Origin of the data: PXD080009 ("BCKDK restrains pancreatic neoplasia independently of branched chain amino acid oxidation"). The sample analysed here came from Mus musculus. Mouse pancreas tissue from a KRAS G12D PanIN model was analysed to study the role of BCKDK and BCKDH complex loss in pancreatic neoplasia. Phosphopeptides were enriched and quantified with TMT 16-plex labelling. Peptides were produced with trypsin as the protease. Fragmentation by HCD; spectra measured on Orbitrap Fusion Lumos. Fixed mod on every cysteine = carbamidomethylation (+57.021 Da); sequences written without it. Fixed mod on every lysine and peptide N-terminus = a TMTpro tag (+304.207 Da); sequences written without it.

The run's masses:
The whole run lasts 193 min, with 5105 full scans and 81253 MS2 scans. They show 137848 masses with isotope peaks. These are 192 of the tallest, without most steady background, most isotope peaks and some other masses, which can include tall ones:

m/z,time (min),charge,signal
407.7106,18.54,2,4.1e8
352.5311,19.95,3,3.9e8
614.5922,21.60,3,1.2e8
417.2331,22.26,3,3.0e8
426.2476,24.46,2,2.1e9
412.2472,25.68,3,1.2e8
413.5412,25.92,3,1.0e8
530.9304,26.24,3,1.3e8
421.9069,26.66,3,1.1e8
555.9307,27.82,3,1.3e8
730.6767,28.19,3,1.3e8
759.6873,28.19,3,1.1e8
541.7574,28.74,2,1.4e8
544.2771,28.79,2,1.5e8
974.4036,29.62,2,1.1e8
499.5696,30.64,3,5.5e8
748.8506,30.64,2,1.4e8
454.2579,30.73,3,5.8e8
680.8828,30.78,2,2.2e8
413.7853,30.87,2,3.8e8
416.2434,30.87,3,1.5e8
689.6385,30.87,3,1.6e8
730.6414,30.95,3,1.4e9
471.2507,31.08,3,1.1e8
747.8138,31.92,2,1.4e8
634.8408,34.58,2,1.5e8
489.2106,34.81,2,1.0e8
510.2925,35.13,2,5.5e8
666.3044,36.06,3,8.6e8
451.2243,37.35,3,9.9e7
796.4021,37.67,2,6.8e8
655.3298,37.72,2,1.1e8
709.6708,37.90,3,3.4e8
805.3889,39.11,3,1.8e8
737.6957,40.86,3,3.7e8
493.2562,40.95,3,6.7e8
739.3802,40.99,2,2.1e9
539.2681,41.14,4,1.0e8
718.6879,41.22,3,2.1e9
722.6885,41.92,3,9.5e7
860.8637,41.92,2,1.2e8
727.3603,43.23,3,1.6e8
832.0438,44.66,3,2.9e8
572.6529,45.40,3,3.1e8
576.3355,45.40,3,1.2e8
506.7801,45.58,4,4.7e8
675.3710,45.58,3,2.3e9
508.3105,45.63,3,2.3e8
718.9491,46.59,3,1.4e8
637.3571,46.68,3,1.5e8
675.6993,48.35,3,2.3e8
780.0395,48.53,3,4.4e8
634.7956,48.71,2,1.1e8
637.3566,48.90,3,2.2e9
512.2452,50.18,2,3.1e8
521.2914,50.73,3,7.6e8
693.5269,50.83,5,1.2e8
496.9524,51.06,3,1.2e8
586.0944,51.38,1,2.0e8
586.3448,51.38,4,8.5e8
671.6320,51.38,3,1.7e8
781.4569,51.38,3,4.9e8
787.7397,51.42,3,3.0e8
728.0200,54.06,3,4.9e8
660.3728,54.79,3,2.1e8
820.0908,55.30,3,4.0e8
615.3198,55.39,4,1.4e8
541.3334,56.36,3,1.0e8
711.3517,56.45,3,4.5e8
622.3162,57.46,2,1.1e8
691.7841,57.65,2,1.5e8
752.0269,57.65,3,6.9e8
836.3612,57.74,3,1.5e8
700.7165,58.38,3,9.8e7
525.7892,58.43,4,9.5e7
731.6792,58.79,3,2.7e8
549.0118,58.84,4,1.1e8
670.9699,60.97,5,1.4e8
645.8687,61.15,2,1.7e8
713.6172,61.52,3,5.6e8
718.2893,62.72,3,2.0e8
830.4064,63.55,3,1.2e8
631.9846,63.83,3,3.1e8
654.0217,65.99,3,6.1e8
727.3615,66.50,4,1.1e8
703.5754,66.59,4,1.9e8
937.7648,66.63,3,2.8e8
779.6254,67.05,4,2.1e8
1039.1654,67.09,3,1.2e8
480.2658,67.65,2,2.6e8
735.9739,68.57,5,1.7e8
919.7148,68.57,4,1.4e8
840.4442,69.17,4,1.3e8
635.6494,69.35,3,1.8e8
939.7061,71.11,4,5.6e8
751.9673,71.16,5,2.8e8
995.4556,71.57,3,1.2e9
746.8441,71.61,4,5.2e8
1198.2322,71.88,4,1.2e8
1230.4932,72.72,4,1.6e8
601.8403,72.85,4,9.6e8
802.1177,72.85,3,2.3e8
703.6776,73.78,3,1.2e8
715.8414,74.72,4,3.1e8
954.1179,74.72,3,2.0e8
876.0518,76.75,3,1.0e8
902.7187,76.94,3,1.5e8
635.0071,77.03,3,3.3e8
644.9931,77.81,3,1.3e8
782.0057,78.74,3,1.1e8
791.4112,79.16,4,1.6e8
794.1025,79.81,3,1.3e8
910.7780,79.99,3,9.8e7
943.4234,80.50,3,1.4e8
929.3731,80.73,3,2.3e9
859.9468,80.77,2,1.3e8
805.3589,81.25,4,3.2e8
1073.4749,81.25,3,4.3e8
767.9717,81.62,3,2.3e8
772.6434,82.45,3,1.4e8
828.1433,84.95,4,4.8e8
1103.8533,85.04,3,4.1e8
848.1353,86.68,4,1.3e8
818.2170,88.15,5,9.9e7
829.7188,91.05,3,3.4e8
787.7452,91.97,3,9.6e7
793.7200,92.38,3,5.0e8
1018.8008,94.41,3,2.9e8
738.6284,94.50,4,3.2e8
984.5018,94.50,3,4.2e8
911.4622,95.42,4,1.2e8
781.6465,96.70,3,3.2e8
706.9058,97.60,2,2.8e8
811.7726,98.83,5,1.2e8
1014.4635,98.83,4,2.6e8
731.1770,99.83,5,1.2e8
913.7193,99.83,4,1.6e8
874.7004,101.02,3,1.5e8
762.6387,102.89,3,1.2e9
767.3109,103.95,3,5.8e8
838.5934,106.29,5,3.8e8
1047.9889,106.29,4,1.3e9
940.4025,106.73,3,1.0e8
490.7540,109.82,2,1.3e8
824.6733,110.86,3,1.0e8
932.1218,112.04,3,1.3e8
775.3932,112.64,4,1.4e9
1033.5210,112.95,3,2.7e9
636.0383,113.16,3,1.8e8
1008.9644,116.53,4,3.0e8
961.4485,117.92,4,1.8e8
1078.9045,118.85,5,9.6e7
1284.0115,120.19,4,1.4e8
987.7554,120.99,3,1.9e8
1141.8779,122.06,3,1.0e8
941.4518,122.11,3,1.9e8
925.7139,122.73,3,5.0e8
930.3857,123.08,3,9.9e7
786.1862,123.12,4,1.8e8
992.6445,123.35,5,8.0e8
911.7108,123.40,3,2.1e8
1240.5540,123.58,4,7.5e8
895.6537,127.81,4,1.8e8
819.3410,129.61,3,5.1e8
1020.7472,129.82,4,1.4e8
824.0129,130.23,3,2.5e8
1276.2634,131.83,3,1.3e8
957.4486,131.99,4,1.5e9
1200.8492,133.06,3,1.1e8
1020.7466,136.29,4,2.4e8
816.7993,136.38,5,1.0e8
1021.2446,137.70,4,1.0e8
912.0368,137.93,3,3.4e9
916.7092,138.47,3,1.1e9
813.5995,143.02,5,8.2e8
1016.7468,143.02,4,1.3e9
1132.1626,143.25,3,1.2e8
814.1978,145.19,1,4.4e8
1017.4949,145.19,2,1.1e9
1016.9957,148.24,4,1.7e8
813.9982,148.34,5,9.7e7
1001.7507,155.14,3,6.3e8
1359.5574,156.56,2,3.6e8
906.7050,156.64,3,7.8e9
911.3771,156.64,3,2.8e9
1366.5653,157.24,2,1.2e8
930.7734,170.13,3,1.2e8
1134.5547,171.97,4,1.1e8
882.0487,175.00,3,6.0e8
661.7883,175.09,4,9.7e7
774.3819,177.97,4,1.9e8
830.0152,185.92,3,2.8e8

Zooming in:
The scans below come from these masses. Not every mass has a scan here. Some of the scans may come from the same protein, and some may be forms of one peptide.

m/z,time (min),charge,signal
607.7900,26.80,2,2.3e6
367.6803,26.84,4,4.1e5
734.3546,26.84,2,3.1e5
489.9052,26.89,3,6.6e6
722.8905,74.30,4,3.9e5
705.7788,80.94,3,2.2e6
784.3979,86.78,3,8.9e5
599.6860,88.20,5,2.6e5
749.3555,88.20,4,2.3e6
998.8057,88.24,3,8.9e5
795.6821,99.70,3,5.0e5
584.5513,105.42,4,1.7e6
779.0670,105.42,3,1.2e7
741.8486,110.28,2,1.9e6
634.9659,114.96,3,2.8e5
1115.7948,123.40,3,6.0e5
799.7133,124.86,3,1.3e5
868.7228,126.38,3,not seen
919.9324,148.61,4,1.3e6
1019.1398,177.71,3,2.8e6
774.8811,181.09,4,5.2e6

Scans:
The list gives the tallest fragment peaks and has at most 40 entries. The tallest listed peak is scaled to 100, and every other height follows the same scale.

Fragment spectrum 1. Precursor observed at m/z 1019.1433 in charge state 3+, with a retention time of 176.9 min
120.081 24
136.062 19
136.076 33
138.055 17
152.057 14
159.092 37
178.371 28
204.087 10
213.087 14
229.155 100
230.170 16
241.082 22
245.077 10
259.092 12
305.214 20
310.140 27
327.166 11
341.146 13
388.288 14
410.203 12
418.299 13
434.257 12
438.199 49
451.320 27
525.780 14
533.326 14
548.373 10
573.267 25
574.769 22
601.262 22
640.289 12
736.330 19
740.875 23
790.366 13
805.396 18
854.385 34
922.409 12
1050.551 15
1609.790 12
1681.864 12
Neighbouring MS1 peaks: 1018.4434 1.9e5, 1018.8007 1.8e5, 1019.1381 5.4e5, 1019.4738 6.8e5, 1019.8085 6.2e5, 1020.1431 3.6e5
ID: LRS(ph)YEDMIGEEVPPDQYYWAPL [90%]
Assignments:
imm Y	136.076
imm W	159.092
int PD	213.087
y2	229.155
int EE-H2O	241.082
int ED	245.077
int EE	259.092
whole tag	305.214
int PPD	310.140
int PDQ	341.146
b1	418.299
int PPDQ	438.199
b6-H3PO4++	525.780
b6++	574.769
int PPDQY	601.262
b7++	640.289
b10-H3PO4++	740.875
b11-H3PO4++	805.396
b11++	854.385
b6-H3PO4	1050.551
b11-H3PO4	1609.790

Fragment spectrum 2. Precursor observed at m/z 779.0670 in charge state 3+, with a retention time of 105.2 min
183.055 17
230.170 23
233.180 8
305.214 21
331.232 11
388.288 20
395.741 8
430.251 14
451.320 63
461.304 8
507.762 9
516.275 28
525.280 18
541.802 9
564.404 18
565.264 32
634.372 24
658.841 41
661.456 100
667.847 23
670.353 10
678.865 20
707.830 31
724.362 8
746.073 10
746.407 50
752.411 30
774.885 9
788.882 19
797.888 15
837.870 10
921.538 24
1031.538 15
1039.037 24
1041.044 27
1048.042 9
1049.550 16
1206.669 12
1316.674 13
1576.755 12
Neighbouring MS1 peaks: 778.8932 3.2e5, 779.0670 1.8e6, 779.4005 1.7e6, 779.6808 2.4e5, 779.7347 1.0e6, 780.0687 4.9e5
ID: TLDRS(ph)GDLGDMEPLK [99%]
Assignments:
whole tag	305.214
y3++	331.232
b4++	395.741
b5-H3PO4++	430.251
y1	451.320
b7-H3PO4++	516.275
y2	564.404
b7++	565.264
b3	634.372
b10-H3PO4++	658.841
y3	661.456
b10++	707.830
b11-H3PO4++	724.362
precursor-H3PO4+++	746.407
b12-H3PO4++	788.882
b12++	837.870
y5	921.538
b7-H3PO4	1031.538
y8	1206.669
b10-H3PO4	1316.674
b12-H3PO4	1576.755

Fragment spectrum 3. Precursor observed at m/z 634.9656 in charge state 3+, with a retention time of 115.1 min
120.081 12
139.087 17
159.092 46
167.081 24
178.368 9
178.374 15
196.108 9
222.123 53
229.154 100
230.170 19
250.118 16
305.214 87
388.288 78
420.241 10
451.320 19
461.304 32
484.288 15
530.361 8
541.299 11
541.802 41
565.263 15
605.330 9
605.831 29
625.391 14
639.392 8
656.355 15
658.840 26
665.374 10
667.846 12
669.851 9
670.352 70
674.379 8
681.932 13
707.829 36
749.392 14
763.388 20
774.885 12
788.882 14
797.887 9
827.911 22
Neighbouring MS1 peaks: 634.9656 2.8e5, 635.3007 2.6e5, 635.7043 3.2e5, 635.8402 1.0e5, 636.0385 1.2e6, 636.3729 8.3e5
ID: TLDRS(ph)GDLGDMEPL [40%]; else T(ph)LDRSGDLGDMEPL [20%]; else anything else [40%]
Assignments for the leading candidate:
y2	229.154
whole tag	305.214
b7++	565.263
b10-H3PO4++	658.840
b10++	707.829
b12-H3PO4++	788.882

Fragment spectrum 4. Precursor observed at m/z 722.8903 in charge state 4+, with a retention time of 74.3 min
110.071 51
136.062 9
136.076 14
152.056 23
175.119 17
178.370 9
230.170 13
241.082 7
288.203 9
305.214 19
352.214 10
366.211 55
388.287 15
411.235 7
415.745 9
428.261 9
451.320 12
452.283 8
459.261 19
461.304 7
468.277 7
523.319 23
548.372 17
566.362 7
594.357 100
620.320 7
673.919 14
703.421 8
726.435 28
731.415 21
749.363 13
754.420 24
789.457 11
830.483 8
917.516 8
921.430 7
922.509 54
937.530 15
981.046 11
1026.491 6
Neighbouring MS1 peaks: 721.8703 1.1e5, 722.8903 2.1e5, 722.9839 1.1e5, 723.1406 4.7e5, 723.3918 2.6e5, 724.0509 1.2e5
ID: FAAHVSPAQGS(ph)PKPAPAASPGVR [99%]
Assignments:
imm H	110.071
y1	175.119
whole tag	305.214
b4++	366.211
y4-NH3	411.235
b5++	415.745
y4	428.261
b1	452.283
b6++	459.261
b2	523.319
a3	566.362
b3	594.357
a4	703.421
y12++	726.435
b4	731.415
y8	754.420
y14-H3PO4++	789.457
b5	830.483
b6	917.516
y10	922.509
y17-H3PO4++	937.530
y18-H3PO4++	981.046

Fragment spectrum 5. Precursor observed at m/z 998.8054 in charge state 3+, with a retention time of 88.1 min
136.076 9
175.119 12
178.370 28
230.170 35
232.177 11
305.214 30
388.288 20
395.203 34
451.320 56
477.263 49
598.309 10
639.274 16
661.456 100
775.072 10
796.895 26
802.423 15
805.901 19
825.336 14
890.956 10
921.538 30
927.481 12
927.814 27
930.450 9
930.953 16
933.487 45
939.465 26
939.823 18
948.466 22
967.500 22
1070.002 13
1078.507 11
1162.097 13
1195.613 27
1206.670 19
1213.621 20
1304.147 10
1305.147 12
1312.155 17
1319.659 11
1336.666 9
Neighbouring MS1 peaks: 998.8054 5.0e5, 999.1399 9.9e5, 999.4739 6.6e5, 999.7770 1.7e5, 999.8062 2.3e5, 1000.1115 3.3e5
Compared with scan 2, the neutral mass is about 659.22 Da heavier. Recurring here: scan 2's y1, y3, y5 and y8.
ID: GDHNRT(ph)LDRS(ph)GDLGDMEPLK [90%]
Assignments:
whole tag	305.214
y1	451.320
b2	477.263
b8-H3PO4++	598.309
y3	661.456
y12-H3PO4++	802.423
y5	921.538
b6-H3PO4	967.500
b8-H3PO4	1195.613
y8	1206.670

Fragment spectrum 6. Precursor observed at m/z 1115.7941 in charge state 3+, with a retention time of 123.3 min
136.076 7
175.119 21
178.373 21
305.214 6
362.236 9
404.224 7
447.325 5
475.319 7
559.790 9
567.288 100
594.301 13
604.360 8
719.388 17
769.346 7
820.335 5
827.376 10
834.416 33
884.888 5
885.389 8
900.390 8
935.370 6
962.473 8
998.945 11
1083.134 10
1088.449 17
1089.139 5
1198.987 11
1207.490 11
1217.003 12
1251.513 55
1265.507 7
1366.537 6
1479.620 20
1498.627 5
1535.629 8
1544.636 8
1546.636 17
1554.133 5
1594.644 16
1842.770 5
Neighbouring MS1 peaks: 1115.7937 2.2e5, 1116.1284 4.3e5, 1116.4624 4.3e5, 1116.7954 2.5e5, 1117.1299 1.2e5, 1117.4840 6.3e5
ID: GLEDDQRS(ph)MGYDDLDYGMMSDYGTAR [99%]
Assignments:
imm Y	136.076
y1	175.119
whole tag	305.214
b1	362.236
y4	404.224
a2	447.325
b2	475.319
b7++	559.790
y5	567.288
b8-H3PO4++	594.301
b3	604.360
b4	719.388
y7	769.346
b12-H3PO4++	827.376
b5	834.416
b13-H3PO4++	884.888
b13-H3PO4++ 13C	885.389
y8	900.390
b6	962.473
b15-H3PO4++	998.945
precursor-H3PO4+++	1083.134
y10	1088.449
y21-H3PO4++	1207.490
y11	1251.513
y12	1366.537
y13	1479.620
y14	1594.644

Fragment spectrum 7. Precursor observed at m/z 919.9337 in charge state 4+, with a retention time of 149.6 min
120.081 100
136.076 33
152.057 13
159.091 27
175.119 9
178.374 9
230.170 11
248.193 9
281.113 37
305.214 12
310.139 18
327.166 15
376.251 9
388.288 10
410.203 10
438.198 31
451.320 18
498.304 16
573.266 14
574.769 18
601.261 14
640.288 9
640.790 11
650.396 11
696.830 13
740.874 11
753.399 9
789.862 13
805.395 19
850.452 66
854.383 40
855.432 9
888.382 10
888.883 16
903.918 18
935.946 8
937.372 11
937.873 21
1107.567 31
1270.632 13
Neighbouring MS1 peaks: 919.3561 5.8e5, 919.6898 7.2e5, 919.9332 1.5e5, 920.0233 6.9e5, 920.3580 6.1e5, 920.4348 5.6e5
Compared with scan 1, this peptide measures about 621.30 Da heavier. The peaks in common include that scan's b6++, b7++ and b11++. Moved by the same mass: that scan's y2 to 850.452 (y7 here).
ID: LRS(ph)YEDMIGEEVPPDQYYWAPLAQHER [70%]; else LRSY(ph)EDMIGEEVPPDQYYWAPLAQHER [20%]
Assignments for the leading candidate:
imm Y	136.076
imm W	159.091
y1	175.119
whole tag	305.214
int PPD	310.139
int PPDQ	438.198
b6++	574.769
int PPDQY	601.261
b7++	640.288
b7++ 13C	640.790
b8++	696.830
b10-H3PO4++	740.874
y6	753.399
b10++	789.862
b11-H3PO4++	805.395
y7	850.452
b11++	854.383
b12++	903.918
y15++	935.946
y9	1107.567
y10	1270.632

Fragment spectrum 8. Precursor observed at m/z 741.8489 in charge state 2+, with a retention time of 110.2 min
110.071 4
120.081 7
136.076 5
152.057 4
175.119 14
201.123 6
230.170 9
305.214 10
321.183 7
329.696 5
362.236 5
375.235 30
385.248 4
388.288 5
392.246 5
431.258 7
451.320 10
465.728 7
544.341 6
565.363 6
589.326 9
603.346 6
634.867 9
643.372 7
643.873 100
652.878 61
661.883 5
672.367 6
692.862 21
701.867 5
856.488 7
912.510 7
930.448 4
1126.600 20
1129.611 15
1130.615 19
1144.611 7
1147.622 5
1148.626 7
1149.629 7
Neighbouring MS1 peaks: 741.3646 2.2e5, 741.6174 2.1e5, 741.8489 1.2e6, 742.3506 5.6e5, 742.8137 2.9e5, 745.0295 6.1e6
ID: GS(ph)LAS(ph)LDSLR [99%]
Assignments:
y1	175.119
whole tag	305.214
b1	362.236
y3	375.235
b2-H3PO4	431.258
b3-H3PO4	544.341
y5	603.346
y6-H3PO4	672.367
precursor-H3PO4++	692.862
y8-H3PO4	856.488

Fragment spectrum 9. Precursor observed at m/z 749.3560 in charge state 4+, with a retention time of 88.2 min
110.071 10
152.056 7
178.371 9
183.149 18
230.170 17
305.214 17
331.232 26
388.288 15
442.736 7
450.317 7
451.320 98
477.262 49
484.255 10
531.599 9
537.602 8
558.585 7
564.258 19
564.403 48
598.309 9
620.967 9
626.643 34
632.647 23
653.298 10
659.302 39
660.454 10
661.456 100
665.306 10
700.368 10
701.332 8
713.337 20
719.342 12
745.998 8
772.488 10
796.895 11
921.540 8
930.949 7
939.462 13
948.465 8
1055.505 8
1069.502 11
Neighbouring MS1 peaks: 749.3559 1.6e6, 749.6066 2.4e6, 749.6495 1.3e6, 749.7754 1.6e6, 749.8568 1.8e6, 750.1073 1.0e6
The same neutral mass as scan 5, in a different charge state and at about the same time. Shared peaks include scan 5's b2, y1, y3 and y5.
ID: GDHNRT(ph)LDRS(ph)GDLGDMEPLK [99%]
Assignments:
imm H	110.071
whole tag	305.214
y3++	331.232
b5++	442.736
y1	451.320
b2	477.262
b6-H3PO4++	484.255
y2	564.403
b8-H3PO4++	598.309
y3	661.456
y4-H2O	772.488
y5	921.540

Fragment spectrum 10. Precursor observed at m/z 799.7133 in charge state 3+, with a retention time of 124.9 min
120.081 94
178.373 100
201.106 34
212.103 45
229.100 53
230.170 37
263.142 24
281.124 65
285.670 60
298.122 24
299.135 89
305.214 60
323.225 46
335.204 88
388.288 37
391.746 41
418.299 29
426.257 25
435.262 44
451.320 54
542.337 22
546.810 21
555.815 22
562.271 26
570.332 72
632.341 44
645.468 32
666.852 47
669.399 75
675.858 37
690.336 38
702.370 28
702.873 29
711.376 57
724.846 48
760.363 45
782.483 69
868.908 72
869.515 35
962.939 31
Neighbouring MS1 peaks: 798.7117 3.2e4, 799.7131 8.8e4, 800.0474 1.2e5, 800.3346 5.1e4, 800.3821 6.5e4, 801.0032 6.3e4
ID: AGHVLSTS(ph)AGNSAPNSPMAML [60%]; else AGHVLST(ph)SAGNSAPNSPMAML [15%]; else AGHVLSTSAGNSAPNS(ph)PMAML [10%]; else anything else [15%]
Assignments for the leading candidate:
y2	263.142
int PNS-H2O	281.124
b3++	285.670
int PNS	299.135
whole tag	305.214
b4++	335.204
b5++	391.746
b6-H2O++	426.257
b6++	435.262
a3	542.337
b9-H3PO4++	555.815
y5	562.271
b3	570.332
b4	669.399
b11++	690.336
b12-H2O++	724.846
b13-H2O++	760.363
b5	782.483
b6	869.515

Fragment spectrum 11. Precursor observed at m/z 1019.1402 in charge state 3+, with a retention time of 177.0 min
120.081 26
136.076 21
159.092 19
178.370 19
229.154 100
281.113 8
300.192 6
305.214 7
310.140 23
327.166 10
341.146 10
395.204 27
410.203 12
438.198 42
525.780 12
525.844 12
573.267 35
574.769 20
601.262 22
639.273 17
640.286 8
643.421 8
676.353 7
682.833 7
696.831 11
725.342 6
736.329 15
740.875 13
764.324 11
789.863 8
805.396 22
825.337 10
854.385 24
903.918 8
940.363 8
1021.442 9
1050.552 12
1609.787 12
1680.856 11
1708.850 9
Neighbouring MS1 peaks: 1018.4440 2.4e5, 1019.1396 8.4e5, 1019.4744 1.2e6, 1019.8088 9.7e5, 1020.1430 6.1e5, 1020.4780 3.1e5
The same precursor as scan 1 and at about the same time. Shared peaks include that scan's b6++, b7++, b11++ and y2.
ID: LRS(ph)YEDMIGEEVPPDQYYWAPL [90%]
Assignments:
imm Y	136.076
imm W	159.092
y2	229.154
y3	300.192
whole tag	305.214
int PPD	310.140
int PDQ	341.146
int PPDQ	438.198
b6-H3PO4++	525.780
b6++	574.769
int PPDQY	601.262
b7++	640.286
b3-H3PO4	643.421
b9-H3PO4++	676.353
b8++	696.831
b9++	725.342
b10-H3PO4++	740.875
int PPDQYY	764.324
b10++	789.863
b11-H3PO4++	805.396
b11++	854.385
b12++	903.918
b6-H3PO4	1050.552
b11-H3PO4	1609.787
b12-H3PO4	1708.850

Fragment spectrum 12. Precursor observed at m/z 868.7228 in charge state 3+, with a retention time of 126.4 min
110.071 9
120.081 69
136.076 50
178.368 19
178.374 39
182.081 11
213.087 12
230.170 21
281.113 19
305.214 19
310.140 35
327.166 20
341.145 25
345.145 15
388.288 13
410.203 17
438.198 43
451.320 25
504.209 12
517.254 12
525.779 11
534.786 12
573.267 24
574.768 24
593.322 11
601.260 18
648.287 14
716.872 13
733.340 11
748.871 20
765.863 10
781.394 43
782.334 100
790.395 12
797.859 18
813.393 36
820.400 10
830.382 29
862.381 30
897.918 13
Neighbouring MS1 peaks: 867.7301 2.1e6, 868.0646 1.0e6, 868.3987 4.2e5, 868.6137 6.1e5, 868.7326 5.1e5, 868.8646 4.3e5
ID: LRS(ph)YEDM(ox)IGEEVPPDQYY [95%]
Assignments:
imm Y	136.076
y1	182.081
whole tag	305.214
int PPD	310.140
int PDQ	341.145
y2	345.145
int PPDQ	438.198
int PDQY	504.209
b5++	517.254
b6-H3PO4++	525.779
b6++	574.768
int PPDQY	601.260
b7++	648.287
b9++	733.340
b10-H3PO4++	748.871
y6	782.334
b10++	797.859
b11-H3PO4++	813.393
b11++	862.381

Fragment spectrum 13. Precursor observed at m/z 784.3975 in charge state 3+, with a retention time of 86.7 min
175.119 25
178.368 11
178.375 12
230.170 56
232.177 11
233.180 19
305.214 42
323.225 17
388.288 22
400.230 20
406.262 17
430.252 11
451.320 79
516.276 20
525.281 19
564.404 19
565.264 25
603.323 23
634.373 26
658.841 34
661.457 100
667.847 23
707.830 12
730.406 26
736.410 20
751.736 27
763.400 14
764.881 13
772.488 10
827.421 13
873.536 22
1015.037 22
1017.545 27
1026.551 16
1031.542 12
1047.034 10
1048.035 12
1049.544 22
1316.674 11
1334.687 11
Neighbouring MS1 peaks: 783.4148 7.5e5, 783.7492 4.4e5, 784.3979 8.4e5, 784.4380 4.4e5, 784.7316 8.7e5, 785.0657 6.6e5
Against scan 2, the neutral mass is about 15.99 Da heavier. Shared peaks include scan 2's b3, b7++, b10++, y1, y2 and y3.
ID: TLDRS(ph)GDLGDM(ox)EPLK [99%]
Assignments:
whole tag	305.214
b1	406.262
b5-H3PO4++	430.252
y1	451.320
b7-H3PO4++	516.276
y2	564.404
b7++	565.264
y8-NH3++	603.323
b3	634.373
b10-H3PO4++	658.841
y3	661.457
b10++	707.830
precursor-H3PO4+++	751.736
y4-H2O	772.488
y5-CH4SO	873.536
b7-H3PO4	1031.542
b10-H3PO4	1316.674

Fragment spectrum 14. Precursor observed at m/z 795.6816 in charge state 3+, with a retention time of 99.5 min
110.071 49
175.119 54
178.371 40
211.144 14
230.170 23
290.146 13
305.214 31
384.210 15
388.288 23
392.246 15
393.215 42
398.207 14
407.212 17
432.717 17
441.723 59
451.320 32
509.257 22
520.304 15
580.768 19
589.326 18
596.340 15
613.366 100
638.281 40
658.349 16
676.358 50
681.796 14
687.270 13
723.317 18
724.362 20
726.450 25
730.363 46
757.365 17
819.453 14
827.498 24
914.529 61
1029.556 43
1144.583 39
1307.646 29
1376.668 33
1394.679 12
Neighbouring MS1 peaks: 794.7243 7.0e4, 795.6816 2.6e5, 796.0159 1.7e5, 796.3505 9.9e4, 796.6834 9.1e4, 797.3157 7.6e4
ID: SQS(ph)SHS(ph)YDDSTLPLIDR [80%]; else SQSS(ph)HS(ph)YDDSTLPLIDR [15%]
Assignments for the leading candidate:
imm H	110.071
y1	175.119
int LP	211.144
y2	290.146
whole tag	305.214
b1	392.246
b5-H3PO4++	407.212
b2	520.304
b3-H3PO4	589.326
y5-NH3	596.340
y5	613.366
b4-H3PO4	676.358
b9-H3PO4++	687.270
y6	726.450
y13-H3PO4++	757.365
y7	827.498
y8	914.529
y9	1029.556
y10	1144.583
y11	1307.646
y12-H3PO4	1376.668

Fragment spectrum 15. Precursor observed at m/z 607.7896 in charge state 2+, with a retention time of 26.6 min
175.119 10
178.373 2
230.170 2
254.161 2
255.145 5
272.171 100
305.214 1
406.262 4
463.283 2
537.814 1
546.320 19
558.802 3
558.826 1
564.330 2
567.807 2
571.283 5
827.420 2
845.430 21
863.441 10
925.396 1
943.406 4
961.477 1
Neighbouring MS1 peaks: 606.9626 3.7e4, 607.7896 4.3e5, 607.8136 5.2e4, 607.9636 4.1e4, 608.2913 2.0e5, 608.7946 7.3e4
ID: TGT(ph)PSDPR [95%]
Assignments:
y1	175.119
y2-H2O	254.161
y2-NH3	255.145
y2	272.171
whole tag	305.214
b1	406.262
b2	463.283
b3-H3PO4	546.320
precursor-H3PO4++	558.802
y5	571.283
b6-H3PO4	845.430
b6-H2O	925.396
b6	943.406

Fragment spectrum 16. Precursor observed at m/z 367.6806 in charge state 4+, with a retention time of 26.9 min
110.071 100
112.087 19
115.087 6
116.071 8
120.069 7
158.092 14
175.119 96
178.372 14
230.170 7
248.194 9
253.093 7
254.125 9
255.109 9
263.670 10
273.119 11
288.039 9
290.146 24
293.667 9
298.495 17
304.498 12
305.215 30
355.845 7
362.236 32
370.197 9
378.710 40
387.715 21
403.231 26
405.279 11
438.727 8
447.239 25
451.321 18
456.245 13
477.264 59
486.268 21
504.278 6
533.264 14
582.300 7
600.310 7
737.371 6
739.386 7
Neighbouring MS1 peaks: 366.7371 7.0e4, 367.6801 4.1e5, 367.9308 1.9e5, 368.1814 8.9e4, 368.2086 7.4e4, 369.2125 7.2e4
ID: GDHNRT(ph)LDR [99%]
Assignments:
imm H	110.071
imm R-NH3	112.087
y1-NH3	158.092
y1	175.119
int DH	253.093
y2-NH3	273.119
y2	290.146
whole tag	305.215
b1	362.236
y6-H3PO4++	378.710
y3	403.231
y7-H3PO4++	447.239
b2	477.264
y4-H3PO4	486.268

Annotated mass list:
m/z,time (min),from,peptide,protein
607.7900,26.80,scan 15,TGT(ph)PSDPR,Ctnnd1
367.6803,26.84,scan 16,GDHNRT(ph)LDR,Ctnnd1
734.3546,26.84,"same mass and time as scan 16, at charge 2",GDHNRT(ph)LDR,Ctnnd1
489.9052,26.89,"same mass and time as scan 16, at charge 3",GDHNRT(ph)LDR,Ctnnd1
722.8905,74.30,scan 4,FAAHVSPAQGS(ph)PKPAPAASPGVR,Tfeb
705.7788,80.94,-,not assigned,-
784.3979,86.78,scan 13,TLDRS(ph)GDLGDM(ox)EPLK,Ctnnd1
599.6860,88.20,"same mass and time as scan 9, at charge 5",GDHNRT(ph)LDRS(ph)GDLGDMEPLK,Ctnnd1
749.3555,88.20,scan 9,GDHNRT(ph)LDRS(ph)GDLGDMEPLK,Ctnnd1
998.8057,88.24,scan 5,GDHNRT(ph)LDRS(ph)GDLGDMEPLK,Ctnnd1
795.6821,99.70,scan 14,SQS(ph)SHS(ph)YDDSTLPLIDR (site uncertain),Ctnnd1
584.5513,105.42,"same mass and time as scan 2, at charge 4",TLDRS(ph)GDLGDMEPLK,Ctnnd1
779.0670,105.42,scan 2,TLDRS(ph)GDLGDMEPLK,Ctnnd1
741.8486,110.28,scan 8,GS(ph)LAS(ph)LDSLR,Ctnnd1
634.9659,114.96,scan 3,TLDRS(ph)GDLGDMEPL (only a guess),"Ctnnd1, if the peptide is right"
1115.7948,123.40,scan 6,GLEDDQRS(ph)MGYDDLDYGMMSDYGTAR,Ctnnd1
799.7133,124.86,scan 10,AGHVLSTS(ph)AGNSAPNSPMAML (site uncertain),Tfeb
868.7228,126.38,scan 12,LRS(ph)YEDM(ox)IGEEVPPDQYY,Ctnnd1
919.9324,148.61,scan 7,LRS(ph)YEDMIGEEVPPDQYYWAPLAQHER (site uncertain),Ctnnd1
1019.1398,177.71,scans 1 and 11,LRS(ph)YEDMIGEEVPPDQYYWAPL,Ctnnd1
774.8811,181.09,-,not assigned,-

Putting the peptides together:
- Scans 1, 2, 5, 6, 7, 8, 9, 11, 12, 13, 14, 15 and 16: 10 peptides of Catenin delta-1 (Ctnnd1, P30999). These scans cover residues 281-306, 308-315, 318-354, 859-875 and 911-930 of its 938 residues. Scan 3 may belong here too.
- Scans 4 and 10: 2 peptides of Transcription factor EB (Tfeb, Q9R210). These scans cover residues 103-146 of its 475 residues.